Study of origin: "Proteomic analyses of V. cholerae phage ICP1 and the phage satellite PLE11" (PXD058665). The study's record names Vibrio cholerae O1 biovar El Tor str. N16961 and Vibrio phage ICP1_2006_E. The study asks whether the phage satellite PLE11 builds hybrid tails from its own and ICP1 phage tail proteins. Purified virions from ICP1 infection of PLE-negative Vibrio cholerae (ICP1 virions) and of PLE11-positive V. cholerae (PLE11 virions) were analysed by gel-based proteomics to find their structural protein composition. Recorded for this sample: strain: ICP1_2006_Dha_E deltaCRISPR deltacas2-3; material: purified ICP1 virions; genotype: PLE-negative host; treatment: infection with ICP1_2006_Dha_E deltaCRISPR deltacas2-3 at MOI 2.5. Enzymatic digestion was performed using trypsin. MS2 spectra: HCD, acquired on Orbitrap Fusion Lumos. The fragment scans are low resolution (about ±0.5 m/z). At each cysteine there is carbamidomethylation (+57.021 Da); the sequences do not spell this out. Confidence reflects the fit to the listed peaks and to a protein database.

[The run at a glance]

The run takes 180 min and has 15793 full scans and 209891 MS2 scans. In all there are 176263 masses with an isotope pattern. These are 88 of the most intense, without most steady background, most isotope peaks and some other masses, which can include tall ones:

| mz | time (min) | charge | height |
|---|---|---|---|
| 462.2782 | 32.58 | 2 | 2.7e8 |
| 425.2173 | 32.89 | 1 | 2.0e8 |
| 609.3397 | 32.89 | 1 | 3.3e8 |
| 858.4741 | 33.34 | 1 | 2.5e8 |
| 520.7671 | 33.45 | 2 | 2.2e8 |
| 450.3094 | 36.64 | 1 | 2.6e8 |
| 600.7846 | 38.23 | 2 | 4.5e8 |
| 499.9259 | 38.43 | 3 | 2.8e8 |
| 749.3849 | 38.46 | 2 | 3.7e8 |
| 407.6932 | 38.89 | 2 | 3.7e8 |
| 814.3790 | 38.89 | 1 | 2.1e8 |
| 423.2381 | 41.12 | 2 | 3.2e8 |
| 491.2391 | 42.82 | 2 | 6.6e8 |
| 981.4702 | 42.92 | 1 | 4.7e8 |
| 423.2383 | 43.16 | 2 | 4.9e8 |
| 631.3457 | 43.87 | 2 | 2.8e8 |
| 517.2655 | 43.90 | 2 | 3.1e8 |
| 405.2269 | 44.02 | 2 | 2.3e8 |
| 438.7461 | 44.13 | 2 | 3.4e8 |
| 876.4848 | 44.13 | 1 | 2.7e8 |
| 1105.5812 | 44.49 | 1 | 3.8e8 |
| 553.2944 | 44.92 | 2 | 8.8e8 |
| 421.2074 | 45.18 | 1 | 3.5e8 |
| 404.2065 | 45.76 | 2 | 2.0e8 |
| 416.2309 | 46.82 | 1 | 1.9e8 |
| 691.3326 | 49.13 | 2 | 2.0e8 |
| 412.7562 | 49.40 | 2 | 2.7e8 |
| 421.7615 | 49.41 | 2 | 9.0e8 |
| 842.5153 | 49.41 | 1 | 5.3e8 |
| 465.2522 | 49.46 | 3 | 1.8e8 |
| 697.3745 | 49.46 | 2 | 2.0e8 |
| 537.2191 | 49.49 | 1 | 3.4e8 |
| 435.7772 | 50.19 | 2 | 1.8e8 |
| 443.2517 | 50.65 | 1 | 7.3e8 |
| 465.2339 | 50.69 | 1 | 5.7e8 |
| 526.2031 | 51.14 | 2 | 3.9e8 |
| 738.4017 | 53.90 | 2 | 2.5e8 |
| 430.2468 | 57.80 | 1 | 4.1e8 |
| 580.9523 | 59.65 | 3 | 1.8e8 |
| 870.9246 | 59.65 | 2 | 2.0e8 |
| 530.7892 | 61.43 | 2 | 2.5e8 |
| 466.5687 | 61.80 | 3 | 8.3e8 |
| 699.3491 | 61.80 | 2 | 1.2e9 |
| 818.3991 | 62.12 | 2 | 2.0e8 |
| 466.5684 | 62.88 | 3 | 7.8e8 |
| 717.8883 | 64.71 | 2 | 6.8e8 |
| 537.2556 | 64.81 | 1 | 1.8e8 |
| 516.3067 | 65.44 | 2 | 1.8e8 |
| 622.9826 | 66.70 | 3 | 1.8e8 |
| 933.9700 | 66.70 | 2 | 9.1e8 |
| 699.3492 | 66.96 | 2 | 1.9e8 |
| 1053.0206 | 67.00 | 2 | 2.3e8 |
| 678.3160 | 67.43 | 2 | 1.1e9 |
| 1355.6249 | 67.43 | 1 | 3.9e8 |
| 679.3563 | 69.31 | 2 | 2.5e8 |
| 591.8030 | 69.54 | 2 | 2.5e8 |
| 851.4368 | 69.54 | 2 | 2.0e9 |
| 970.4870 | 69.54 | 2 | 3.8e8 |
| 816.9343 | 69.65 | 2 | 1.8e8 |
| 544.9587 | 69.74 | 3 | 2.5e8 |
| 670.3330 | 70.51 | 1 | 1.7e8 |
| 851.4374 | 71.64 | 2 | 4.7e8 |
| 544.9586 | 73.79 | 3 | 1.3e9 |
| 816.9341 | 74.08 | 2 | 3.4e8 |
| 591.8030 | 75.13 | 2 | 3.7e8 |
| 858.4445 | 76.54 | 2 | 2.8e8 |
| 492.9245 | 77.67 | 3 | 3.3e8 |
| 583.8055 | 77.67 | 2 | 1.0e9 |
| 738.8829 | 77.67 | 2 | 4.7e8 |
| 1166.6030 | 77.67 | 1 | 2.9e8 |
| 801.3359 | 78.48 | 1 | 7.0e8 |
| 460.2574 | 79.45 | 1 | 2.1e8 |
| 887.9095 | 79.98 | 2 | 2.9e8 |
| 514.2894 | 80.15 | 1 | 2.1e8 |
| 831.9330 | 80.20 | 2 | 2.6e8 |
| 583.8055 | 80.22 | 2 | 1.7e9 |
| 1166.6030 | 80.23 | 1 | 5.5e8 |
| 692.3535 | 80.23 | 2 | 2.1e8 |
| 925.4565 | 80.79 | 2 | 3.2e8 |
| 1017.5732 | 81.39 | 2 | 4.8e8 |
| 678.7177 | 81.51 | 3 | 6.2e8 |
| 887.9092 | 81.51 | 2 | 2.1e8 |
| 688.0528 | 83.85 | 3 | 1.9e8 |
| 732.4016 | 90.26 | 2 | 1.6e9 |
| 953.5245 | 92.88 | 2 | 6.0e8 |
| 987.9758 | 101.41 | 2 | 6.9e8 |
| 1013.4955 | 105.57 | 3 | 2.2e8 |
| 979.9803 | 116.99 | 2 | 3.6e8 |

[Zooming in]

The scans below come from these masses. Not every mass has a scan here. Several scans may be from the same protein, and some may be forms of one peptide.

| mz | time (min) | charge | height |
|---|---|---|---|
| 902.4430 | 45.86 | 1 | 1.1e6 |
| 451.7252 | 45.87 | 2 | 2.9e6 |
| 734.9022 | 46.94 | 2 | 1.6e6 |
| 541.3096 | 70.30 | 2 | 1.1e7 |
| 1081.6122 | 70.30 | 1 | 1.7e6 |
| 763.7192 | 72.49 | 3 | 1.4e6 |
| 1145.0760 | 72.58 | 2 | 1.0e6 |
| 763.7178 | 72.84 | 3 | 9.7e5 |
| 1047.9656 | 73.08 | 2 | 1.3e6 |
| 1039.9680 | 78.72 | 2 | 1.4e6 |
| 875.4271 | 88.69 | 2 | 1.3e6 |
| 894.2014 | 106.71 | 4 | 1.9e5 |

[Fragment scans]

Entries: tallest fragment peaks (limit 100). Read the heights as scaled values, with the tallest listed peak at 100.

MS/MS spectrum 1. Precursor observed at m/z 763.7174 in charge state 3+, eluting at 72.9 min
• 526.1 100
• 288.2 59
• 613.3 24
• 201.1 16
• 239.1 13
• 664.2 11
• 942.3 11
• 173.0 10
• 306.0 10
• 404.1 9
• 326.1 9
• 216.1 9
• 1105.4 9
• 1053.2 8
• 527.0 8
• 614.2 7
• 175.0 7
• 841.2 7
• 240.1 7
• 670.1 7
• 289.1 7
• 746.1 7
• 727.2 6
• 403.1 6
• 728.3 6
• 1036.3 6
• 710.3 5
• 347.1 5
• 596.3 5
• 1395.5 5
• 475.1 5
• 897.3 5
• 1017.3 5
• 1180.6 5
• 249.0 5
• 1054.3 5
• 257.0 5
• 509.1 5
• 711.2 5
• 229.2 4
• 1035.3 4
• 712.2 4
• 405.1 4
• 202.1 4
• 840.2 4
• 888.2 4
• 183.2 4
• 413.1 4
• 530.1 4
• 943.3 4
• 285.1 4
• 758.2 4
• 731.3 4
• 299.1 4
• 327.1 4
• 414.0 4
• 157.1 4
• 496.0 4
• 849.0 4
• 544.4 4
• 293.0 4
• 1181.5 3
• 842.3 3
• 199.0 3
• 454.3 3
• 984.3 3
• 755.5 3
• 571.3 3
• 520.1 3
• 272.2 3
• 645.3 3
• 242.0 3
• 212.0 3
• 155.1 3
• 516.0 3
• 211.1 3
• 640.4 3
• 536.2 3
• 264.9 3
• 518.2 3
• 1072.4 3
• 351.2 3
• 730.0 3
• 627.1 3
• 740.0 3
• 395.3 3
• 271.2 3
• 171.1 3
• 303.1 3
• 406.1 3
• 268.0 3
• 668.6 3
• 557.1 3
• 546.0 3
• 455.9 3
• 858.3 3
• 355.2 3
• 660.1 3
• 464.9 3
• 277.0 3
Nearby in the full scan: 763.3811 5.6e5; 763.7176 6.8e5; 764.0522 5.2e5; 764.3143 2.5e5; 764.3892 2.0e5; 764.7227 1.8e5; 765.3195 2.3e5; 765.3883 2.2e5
Assigned peaks:
y1	175.0
y2	288.2
y3	403.1
y5	613.3
y6	727.2
y7	841.2
y8	942.3
y9	1105.4
y15 2+	858.3
y17 3+	664.2
b2	171.1
b3	299.1
b7	840.2
b8	897.3
b9	984.3
b10 2+	536.2
b10-H2O	1053.2
y5 13C	614.2
y7 13C	842.3
y8 13C	943.3
First choice: VAQQFHEGSSIYTNNPLDLR [0.99]

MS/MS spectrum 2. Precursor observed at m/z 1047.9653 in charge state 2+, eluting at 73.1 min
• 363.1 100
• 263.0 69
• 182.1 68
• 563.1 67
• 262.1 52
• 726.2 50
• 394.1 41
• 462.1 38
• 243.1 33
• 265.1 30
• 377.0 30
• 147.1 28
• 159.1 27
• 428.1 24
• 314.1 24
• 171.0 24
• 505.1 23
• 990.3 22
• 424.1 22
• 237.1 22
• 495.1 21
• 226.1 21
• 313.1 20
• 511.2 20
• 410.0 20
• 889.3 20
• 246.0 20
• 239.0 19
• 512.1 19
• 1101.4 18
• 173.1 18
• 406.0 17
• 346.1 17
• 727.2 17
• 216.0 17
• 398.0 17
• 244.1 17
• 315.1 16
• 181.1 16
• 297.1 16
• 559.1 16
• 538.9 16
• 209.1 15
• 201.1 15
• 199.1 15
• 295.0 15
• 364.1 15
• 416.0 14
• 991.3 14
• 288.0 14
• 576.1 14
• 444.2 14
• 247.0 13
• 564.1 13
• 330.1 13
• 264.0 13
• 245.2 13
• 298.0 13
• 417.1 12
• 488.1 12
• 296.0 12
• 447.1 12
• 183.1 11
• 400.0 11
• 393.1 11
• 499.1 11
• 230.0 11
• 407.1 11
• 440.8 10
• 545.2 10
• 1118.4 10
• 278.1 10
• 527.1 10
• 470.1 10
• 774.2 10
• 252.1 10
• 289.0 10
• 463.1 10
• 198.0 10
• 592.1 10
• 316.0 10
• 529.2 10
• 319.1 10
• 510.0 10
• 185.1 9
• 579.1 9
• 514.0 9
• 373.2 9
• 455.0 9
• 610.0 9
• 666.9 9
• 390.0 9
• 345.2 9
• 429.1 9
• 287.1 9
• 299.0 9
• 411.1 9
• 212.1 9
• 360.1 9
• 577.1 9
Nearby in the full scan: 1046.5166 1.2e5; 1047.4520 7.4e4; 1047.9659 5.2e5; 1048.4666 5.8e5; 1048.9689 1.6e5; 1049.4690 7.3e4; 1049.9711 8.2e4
Assigned peaks:
y1	147.1
y2	262.1
y3	363.1
y4	462.1
y5	563.1
y6	726.2
y7	889.3
y8	990.3
y9	1118.4
b2	263.0
b3	377.0
b4	505.1
b5	576.1
y4-H2O	444.2
y5-H2O	545.2
y9-NH3	1101.4
b4-NH3	488.1
b5-NH3	559.1
b7-NH3	774.2
W immonium	159.1
y3 13C	364.1
y4 13C	463.1
y5 13C	564.1
y6 13C	727.2
y8 13C	991.3
First choice: DM[Oxidation]NQANTWQTYYTVTDK [0.99]

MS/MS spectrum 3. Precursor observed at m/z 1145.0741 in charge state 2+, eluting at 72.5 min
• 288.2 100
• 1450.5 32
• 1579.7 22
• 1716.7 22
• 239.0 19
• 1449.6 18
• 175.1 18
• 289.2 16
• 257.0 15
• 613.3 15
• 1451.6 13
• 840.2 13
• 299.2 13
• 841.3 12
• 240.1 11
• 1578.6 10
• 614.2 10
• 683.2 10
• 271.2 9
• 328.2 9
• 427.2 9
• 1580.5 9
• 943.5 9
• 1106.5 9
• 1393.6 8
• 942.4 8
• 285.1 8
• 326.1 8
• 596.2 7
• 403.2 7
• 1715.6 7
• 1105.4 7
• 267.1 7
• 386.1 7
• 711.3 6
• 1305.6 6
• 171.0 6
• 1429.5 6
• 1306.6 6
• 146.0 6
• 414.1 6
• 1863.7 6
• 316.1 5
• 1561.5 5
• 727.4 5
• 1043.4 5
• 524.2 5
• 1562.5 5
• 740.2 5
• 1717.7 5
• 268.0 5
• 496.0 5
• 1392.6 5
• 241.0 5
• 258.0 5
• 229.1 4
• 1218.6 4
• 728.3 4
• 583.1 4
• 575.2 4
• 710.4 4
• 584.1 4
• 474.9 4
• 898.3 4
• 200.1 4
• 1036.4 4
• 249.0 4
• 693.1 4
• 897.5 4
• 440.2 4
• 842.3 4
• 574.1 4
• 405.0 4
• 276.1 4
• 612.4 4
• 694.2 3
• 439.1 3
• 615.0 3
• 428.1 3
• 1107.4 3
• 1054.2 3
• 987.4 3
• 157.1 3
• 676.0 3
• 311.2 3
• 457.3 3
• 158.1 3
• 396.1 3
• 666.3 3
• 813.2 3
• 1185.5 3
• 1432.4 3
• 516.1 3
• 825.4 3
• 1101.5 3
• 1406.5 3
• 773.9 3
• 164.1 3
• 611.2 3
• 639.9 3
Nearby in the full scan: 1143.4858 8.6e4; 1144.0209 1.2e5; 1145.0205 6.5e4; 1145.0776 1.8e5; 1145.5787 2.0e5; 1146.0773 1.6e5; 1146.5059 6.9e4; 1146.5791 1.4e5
Same neutral mass as scan 1, at another charge and at about the same time. The peaks in common include that scan's b8, y1, y2, y3, y5, y6, y8 and y9.
Assigned peaks:
y1	175.1
y2	288.2
y3	403.2
y4	516.1
y5	613.3
y6	727.4
y8	942.4
y9	1105.4
y10	1218.6
y11	1305.6
y12	1392.6
y13	1449.6
y14	1578.6
y15	1715.6
b2	171.0
b3	299.2
b4	427.2
b5	574.1
b6	711.3
b7	840.2
b8	897.5
y1-H2O	157.1
y3-NH3	386.1
y5-NH3	596.2
y6-NH3	710.4
b10-NH3	1054.2
a6	683.2
a10	1043.4
a3 or y2-NH3	271.2
b4 13C	428.1
y11 13C	1306.6
First choice: VAQQFHEGSSIYTNNPLDLR [0.99]

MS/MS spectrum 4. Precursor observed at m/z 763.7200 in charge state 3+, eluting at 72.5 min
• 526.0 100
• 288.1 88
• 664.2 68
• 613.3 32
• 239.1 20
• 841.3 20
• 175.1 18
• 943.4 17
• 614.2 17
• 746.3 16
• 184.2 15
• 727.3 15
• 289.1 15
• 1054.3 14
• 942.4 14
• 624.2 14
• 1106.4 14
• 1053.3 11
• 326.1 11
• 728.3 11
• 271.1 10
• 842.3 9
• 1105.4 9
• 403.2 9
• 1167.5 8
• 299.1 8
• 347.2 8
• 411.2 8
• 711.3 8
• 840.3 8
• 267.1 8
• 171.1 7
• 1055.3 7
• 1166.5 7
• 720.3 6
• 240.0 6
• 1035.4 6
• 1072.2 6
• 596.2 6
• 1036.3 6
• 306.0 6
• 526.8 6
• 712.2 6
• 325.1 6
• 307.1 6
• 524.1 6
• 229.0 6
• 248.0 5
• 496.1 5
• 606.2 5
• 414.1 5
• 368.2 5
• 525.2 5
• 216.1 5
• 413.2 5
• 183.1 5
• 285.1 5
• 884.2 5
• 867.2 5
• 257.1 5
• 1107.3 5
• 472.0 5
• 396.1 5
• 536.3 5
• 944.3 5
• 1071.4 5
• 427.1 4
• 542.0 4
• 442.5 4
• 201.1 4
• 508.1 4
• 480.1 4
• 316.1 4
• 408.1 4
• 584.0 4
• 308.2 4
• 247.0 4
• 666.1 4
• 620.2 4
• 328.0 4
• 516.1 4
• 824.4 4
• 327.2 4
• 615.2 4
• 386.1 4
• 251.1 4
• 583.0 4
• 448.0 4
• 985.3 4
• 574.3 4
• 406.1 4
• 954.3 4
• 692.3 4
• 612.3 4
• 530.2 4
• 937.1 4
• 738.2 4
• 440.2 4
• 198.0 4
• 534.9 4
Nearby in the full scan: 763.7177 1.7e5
The same neutral mass as scan 3, at another charge and at about the same time. The peaks in common include that scan's b7, y1, y2, y3, y5, y6, y8 and y9.
Assigned peaks:
y1	175.1
y2	288.1
y3	403.2
y5	613.3
y6	727.3
y7	841.3
y8	942.4
y9	1105.4
y17 3+	664.2
b2	171.1
b3	299.1
b4	427.1
b5	574.3
b6	711.3
b7	840.3
b10	1071.4
y3-NH3	386.1
y5-NH3	596.2
y7-NH3	824.4
b10-H2O	1053.3
b11-H2O	1166.5
b11-NH3	1167.5
a3 or y2-NH3	271.1
y5 13C	614.2
y7 13C	842.3
First choice: VAQQFHEGSSIYTNNPLDLR [0.99]

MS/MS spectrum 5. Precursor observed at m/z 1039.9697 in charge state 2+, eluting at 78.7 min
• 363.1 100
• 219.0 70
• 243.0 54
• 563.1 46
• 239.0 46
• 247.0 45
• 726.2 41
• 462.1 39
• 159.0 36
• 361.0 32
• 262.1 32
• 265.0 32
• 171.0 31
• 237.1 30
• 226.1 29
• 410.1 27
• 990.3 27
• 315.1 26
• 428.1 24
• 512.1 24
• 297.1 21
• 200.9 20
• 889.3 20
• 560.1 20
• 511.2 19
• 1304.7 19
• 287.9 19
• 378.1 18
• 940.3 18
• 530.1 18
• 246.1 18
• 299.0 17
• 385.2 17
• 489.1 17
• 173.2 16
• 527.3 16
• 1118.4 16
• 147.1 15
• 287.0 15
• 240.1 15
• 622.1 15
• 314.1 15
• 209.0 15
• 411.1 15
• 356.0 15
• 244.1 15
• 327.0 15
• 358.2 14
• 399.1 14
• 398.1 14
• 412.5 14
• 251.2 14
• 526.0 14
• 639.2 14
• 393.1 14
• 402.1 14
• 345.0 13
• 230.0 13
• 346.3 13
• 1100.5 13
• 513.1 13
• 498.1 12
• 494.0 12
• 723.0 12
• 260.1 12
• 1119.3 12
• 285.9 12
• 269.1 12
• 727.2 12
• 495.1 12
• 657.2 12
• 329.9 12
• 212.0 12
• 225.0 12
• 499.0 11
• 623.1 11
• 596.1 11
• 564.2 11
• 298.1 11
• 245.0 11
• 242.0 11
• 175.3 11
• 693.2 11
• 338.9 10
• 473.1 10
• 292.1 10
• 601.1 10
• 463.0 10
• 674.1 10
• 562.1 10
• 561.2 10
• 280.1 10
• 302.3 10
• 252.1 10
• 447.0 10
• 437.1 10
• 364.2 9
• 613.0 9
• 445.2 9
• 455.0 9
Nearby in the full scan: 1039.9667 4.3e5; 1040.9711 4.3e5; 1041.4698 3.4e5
Against scan 2, the neutral mass is about 15.99 Da lighter. Recurring here: that scan's y2, y3, y4, y5, y6, y7, y8 and y9. Shifted by that mass: scan 2's b2 to 247.0, b3 to 361.0, b4 to 489.1, b5 to 560.1.
Assigned peaks:
y1	147.1
y2	262.1
y3	363.1
y4	462.1
y5	563.1
y6	726.2
y7	889.3
y8	990.3
y9	1118.4
b2	247.0
b3	361.0
b4	489.1
b5	560.1
b6	674.1
y3-H2O	345.0
b6-NH3	657.2
a2	219.0
W immonium	159.0
y3 13C	364.2
y4 13C	463.0
b5 13C	561.2
y5 13C	564.2
y6 13C	727.2
y9 13C	1119.3
First choice: DMNQANTWQTYYTVTDK [0.99]

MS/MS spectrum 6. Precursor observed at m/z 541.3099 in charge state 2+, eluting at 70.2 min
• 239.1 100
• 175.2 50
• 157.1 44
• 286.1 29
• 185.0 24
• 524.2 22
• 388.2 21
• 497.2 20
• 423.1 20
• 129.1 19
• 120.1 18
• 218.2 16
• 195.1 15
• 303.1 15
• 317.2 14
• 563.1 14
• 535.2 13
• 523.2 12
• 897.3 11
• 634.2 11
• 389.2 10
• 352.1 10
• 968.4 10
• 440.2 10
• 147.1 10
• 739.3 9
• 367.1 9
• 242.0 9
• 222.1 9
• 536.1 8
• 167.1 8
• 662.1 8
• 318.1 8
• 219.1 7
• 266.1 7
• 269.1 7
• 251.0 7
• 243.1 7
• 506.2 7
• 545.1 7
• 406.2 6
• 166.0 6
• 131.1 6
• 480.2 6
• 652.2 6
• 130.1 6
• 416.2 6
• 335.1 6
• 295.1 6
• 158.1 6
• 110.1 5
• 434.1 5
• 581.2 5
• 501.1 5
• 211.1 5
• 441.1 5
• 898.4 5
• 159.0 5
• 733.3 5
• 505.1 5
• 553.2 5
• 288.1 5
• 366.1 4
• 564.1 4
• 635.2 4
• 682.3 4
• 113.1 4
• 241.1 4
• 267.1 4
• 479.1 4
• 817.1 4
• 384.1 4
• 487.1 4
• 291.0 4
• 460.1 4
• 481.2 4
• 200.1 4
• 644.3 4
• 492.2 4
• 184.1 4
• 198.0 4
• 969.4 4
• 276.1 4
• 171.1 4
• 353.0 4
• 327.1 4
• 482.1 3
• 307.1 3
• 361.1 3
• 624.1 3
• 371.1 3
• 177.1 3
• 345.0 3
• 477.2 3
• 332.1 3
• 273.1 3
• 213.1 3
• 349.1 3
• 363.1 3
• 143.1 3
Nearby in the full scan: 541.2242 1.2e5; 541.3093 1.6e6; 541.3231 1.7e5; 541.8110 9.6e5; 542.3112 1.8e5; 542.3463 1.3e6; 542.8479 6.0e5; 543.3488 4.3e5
Assigned peaks:
y1	147.1
y2	218.2
y3	317.2
y4	388.2
y5	535.2
y6	682.3
y7	739.3
y9	897.3
y10	968.4
b2	185.0
b3	242.0
y1-H2O	129.1
y2-H2O	200.1
y9-H2O 2+	440.2
b2-H2O	167.1
a2	157.1
F immonium	120.1
y9 13C	898.4
y10 13C	969.4
First choice: IAGTGFFAVAK [0.99]

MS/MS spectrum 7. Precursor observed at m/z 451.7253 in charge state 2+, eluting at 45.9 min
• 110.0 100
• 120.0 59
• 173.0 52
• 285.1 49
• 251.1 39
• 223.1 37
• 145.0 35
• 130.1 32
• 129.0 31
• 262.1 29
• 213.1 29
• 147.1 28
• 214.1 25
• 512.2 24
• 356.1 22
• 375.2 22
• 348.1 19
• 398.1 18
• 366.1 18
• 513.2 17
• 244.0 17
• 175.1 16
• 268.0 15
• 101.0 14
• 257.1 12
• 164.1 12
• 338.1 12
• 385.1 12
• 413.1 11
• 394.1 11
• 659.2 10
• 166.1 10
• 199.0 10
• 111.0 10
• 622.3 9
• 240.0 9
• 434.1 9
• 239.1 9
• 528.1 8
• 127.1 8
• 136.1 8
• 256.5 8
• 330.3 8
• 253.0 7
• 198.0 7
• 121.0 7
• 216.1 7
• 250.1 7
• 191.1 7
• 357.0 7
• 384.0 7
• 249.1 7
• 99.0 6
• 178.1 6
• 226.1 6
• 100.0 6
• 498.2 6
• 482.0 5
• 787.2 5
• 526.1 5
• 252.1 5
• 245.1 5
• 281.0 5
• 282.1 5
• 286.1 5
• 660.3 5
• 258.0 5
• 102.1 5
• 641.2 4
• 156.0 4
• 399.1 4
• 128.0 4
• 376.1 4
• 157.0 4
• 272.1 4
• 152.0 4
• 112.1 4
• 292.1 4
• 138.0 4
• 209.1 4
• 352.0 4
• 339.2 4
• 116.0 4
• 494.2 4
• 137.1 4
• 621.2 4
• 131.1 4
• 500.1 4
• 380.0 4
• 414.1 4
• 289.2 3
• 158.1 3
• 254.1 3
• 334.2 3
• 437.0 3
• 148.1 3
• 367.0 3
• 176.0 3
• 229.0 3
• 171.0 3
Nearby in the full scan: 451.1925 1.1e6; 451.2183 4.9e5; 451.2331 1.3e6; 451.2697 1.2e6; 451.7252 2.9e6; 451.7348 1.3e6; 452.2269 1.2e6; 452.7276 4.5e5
Assigned peaks:
y1	147.1
y2	262.1
y3	375.2
y4	512.2
y7 2+	394.1
b2	173.0
b3	244.0
b5	528.1
y1-H2O	129.0
y1-NH3	130.1
y4-H2O	494.2
b2-NH3	156.0
b3-H2O	226.1
a2	145.0
a3	216.1
H immonium	110.0
F immonium	120.0
y3 13C	376.1
First choice: N[Deamidated]GAFHLDK [0.99]

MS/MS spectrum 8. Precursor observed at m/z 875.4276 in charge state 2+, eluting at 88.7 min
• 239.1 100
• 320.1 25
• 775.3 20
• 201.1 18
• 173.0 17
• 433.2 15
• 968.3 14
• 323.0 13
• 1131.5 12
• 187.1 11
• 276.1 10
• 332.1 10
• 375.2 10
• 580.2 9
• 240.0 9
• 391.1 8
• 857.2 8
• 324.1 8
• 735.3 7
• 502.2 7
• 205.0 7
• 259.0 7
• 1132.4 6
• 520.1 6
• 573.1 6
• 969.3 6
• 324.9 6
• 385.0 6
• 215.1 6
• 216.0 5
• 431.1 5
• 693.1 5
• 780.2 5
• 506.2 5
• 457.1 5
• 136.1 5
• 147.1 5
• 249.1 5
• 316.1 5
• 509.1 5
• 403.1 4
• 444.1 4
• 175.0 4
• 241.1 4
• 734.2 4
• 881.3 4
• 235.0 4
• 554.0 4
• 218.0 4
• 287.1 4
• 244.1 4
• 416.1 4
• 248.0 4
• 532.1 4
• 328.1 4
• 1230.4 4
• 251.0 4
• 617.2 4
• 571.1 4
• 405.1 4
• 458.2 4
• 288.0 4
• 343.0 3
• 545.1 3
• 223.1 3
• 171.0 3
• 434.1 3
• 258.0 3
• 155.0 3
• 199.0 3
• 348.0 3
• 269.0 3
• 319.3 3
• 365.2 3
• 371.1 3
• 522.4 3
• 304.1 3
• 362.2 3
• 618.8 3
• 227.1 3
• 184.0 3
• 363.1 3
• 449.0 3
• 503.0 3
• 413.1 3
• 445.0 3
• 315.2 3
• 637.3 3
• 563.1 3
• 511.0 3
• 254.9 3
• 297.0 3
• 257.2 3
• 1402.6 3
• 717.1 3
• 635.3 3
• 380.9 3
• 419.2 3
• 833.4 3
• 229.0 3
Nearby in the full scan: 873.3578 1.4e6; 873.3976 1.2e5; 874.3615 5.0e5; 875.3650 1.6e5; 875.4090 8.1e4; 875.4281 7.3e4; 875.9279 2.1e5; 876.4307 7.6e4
Assigned peaks:
y1	147.1
y2	218.0
y3	332.1
y4	433.2
y5	580.2
y7	780.2
y8	881.3
y9	968.3
y10	1131.5
y13	1402.6
y14 2+	775.3
b2	201.1
b3	348.0
b4	405.1
b5	520.1
y3-NH3	315.2
b5-H2O	502.2
a2	173.0
a3	320.1
Y immonium	136.1
y4 13C	434.1
b5-H2O 13C	503.0
y9 13C	969.3
y10 13C	1132.4
First choice: AEFGDVYSTSLFTNAK [0.50] or AEFGDVYSTSIFTNAK [0.50]
The I/L forms fit the peaks equally well.

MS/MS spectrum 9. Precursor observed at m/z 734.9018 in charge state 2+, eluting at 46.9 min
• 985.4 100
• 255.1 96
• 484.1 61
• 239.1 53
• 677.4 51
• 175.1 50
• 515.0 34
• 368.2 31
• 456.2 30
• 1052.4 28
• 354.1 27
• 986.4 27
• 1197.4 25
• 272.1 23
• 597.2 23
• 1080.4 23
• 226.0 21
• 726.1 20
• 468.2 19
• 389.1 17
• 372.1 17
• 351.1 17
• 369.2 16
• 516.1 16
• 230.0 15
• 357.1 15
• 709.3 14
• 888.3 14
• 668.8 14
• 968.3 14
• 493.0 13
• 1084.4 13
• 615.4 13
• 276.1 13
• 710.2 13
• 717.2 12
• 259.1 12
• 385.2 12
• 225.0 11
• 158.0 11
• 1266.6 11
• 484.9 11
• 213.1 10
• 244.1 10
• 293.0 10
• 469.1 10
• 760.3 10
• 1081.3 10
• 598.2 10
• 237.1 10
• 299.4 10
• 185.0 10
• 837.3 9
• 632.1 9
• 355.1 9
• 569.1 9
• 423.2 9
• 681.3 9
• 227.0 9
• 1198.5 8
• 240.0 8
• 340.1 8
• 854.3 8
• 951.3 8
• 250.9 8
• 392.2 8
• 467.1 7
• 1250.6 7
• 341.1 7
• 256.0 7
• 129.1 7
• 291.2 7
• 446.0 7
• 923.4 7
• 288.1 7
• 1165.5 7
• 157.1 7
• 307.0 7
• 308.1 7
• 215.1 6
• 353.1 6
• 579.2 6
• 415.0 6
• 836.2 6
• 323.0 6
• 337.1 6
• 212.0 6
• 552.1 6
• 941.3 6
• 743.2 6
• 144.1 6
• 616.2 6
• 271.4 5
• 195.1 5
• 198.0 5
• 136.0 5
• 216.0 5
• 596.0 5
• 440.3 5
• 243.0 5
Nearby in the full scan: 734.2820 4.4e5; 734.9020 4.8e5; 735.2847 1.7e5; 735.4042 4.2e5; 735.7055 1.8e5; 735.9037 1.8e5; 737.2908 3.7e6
Assigned peaks:
y1	175.1
y2	276.1
y3	389.1
y5	632.1
y6	760.3
y7	888.3
y8	985.4
y9	1084.4
y10	1197.4
y11 2+	677.4
b2	272.1
b3	385.2
b4	484.1
b6	709.3
b7	837.3
b8	951.3
b9	1080.4
y1-H2O	157.1
y1-NH3	158.0
y3-NH3	372.1
y6-NH3	743.2
b2-NH3	255.1
b3-NH3	368.2
b4-NH3	467.1
a2	244.1
a3	357.1
a4	456.2
a6	681.3
a9	1052.4
a10	1165.5
a11	1266.6
y8 13C	986.4
b9 13C	1081.3
y10 13C	1198.5
First choice: DRLVPQQNELTR [0.99]

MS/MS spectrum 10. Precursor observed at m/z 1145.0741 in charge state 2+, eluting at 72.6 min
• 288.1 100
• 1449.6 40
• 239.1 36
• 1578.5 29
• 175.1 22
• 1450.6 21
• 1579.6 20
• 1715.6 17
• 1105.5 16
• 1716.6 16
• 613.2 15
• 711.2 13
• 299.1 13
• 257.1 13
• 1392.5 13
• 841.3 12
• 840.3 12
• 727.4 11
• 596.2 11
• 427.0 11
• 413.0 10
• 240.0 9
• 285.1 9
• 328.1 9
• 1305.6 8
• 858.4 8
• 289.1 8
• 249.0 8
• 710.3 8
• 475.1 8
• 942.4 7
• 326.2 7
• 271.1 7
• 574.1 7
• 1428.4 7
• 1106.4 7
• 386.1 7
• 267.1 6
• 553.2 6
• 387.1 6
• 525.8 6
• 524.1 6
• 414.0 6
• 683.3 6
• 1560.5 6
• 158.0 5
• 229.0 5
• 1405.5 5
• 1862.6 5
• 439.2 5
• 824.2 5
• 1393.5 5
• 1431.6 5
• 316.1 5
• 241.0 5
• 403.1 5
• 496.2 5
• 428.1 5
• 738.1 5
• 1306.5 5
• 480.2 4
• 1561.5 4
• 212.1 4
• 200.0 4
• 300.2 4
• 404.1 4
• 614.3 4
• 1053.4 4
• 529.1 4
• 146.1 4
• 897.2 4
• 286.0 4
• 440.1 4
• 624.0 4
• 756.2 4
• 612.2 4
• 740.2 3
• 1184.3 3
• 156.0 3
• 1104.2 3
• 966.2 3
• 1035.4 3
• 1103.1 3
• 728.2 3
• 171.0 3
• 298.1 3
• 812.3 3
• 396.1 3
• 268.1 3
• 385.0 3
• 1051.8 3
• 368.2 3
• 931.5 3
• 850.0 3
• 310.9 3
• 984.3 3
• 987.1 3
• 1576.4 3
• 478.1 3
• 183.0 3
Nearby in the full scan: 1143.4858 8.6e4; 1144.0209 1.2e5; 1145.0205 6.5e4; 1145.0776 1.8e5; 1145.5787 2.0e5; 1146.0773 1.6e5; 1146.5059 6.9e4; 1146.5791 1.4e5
Same precursor as scan 3 and at about the same time. The peaks in common include scan 3's y6, y8, y9, y11, y12, y13, y14 and y15.
Assigned peaks:
y1	175.1
y2	288.1
y3	403.1
y5	613.2
y6	727.4
y7	841.3
y8	942.4
y9	1105.5
y11	1305.6
y12	1392.5
y13	1449.6
y14	1578.5
y15	1715.6
y15 2+	858.4
b2	171.0
b3	299.1
b4	427.0
b5	574.1
b6	711.2
b7	840.3
b8	897.2
b9	984.3
b11	1184.3
y1-NH3	158.0
y3-H2O	385.0
y3-NH3	386.1
y5-NH3	596.2
y6-NH3	710.3
y7-NH3	824.2
b9-H2O	966.2
b10-H2O	1053.4
a6	683.3
a7	812.3
y5 13C	614.3
y6 13C	728.2
y9 13C	1106.4
y11 13C	1306.5
y12 13C	1393.5
y13 13C	1450.6
y14 13C	1579.6
y15 13C	1716.6
First choice: VAQQFHEGSSIYTNNPLDLR [0.99]

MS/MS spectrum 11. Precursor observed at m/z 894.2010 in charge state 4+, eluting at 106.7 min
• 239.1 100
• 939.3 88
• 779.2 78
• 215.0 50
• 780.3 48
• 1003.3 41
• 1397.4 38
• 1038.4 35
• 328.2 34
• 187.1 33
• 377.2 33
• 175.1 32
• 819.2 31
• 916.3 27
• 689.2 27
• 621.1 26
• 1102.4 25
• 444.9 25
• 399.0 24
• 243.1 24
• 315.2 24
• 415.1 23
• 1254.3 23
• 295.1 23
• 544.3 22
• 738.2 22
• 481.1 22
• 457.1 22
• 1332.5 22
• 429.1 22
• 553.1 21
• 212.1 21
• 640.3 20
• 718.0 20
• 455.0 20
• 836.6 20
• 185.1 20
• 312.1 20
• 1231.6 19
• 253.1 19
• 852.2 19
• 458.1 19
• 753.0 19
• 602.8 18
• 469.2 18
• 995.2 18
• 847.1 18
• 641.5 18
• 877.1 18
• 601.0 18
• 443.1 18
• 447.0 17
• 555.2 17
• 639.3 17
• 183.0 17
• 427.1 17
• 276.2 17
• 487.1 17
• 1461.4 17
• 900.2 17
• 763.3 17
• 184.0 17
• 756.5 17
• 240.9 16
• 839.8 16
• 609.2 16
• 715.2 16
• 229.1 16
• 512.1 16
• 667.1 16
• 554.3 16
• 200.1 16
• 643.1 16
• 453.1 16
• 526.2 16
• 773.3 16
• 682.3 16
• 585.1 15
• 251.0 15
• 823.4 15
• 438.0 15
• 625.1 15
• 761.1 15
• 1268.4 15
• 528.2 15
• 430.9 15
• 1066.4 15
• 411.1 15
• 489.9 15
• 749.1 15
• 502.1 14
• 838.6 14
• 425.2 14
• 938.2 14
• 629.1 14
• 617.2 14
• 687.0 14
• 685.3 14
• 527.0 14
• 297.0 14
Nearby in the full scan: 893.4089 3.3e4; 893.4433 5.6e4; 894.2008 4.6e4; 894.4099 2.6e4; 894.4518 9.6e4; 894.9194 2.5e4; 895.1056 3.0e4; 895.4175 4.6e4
Assigned peaks:
y1	175.1
y4	553.1
y5	682.3
y6	779.2
y8	995.2
y22 2+	1231.6
b4	415.1
b5	528.2
b7	756.5
b17 2+	839.8
b22 2+	1102.4
b27 2+	1397.4
b2-H2O	212.1
y6 13C	780.3
First choice: QTANIDLGANLPANGDLKDPALFDITDPETYNR with an M+1 precursor [0.40]

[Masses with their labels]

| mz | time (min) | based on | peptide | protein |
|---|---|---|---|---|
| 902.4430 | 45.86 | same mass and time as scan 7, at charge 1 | N[Deamidated]GAFHLDK | Flagellar hook protein FlgE (Q9KQ10) |
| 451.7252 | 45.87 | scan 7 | N[Deamidated]GAFHLDK | Flagellar hook protein FlgE (Q9KQ10) |
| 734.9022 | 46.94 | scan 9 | DRLVPQQNELTR | Flagellar hook protein FlgE (Q9KQ10) |
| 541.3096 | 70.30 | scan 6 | IAGTGFFAVAK | Flagellar hook protein FlgE (Q9KQ10) |
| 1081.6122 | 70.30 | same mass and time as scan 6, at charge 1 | IAGTGFFAVAK | Flagellar hook protein FlgE (Q9KQ10) |
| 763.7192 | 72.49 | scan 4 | VAQQFHEGSSIYTNNPLDLR | Flagellar hook protein FlgE (Q9KQ10) |
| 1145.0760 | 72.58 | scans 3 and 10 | VAQQFHEGSSIYTNNPLDLR | Flagellar hook protein FlgE (Q9KQ10) |
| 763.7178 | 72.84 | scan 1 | VAQQFHEGSSIYTNNPLDLR | Flagellar hook protein FlgE (Q9KQ10) |
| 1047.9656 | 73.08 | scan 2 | DM[Oxidation]NQANTWQTYYTVTDK | Flagellar hook protein FlgE (Q9KQ10) |
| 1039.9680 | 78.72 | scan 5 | DMNQANTWQTYYTVTDK | Flagellar hook protein FlgE (Q9KQ10) |
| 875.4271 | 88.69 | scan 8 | AEFGDVYSTSLFTNAK (I or L uncertain) | Flagellar hook protein FlgE (Q9KQ10) |
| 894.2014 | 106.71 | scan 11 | QTANIDLGANLPANGDLKDPALFDITDPETYNR with an M+1 precursor (only a guess) | Flagellar hook protein FlgE (Q9KQ10), if the peptide is right |

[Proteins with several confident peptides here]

- Scans 1, 2, 3, 4, 5, 6, 7, 8, 9 and 10: 6 peptides of Flagellar hook protein FlgE (VC_2197, Q9KQ10, Vibrio cholerae). These scans cover residues 36-51, 63-113 and 211-227 of its 434 residues. Scan 11 may belong here too.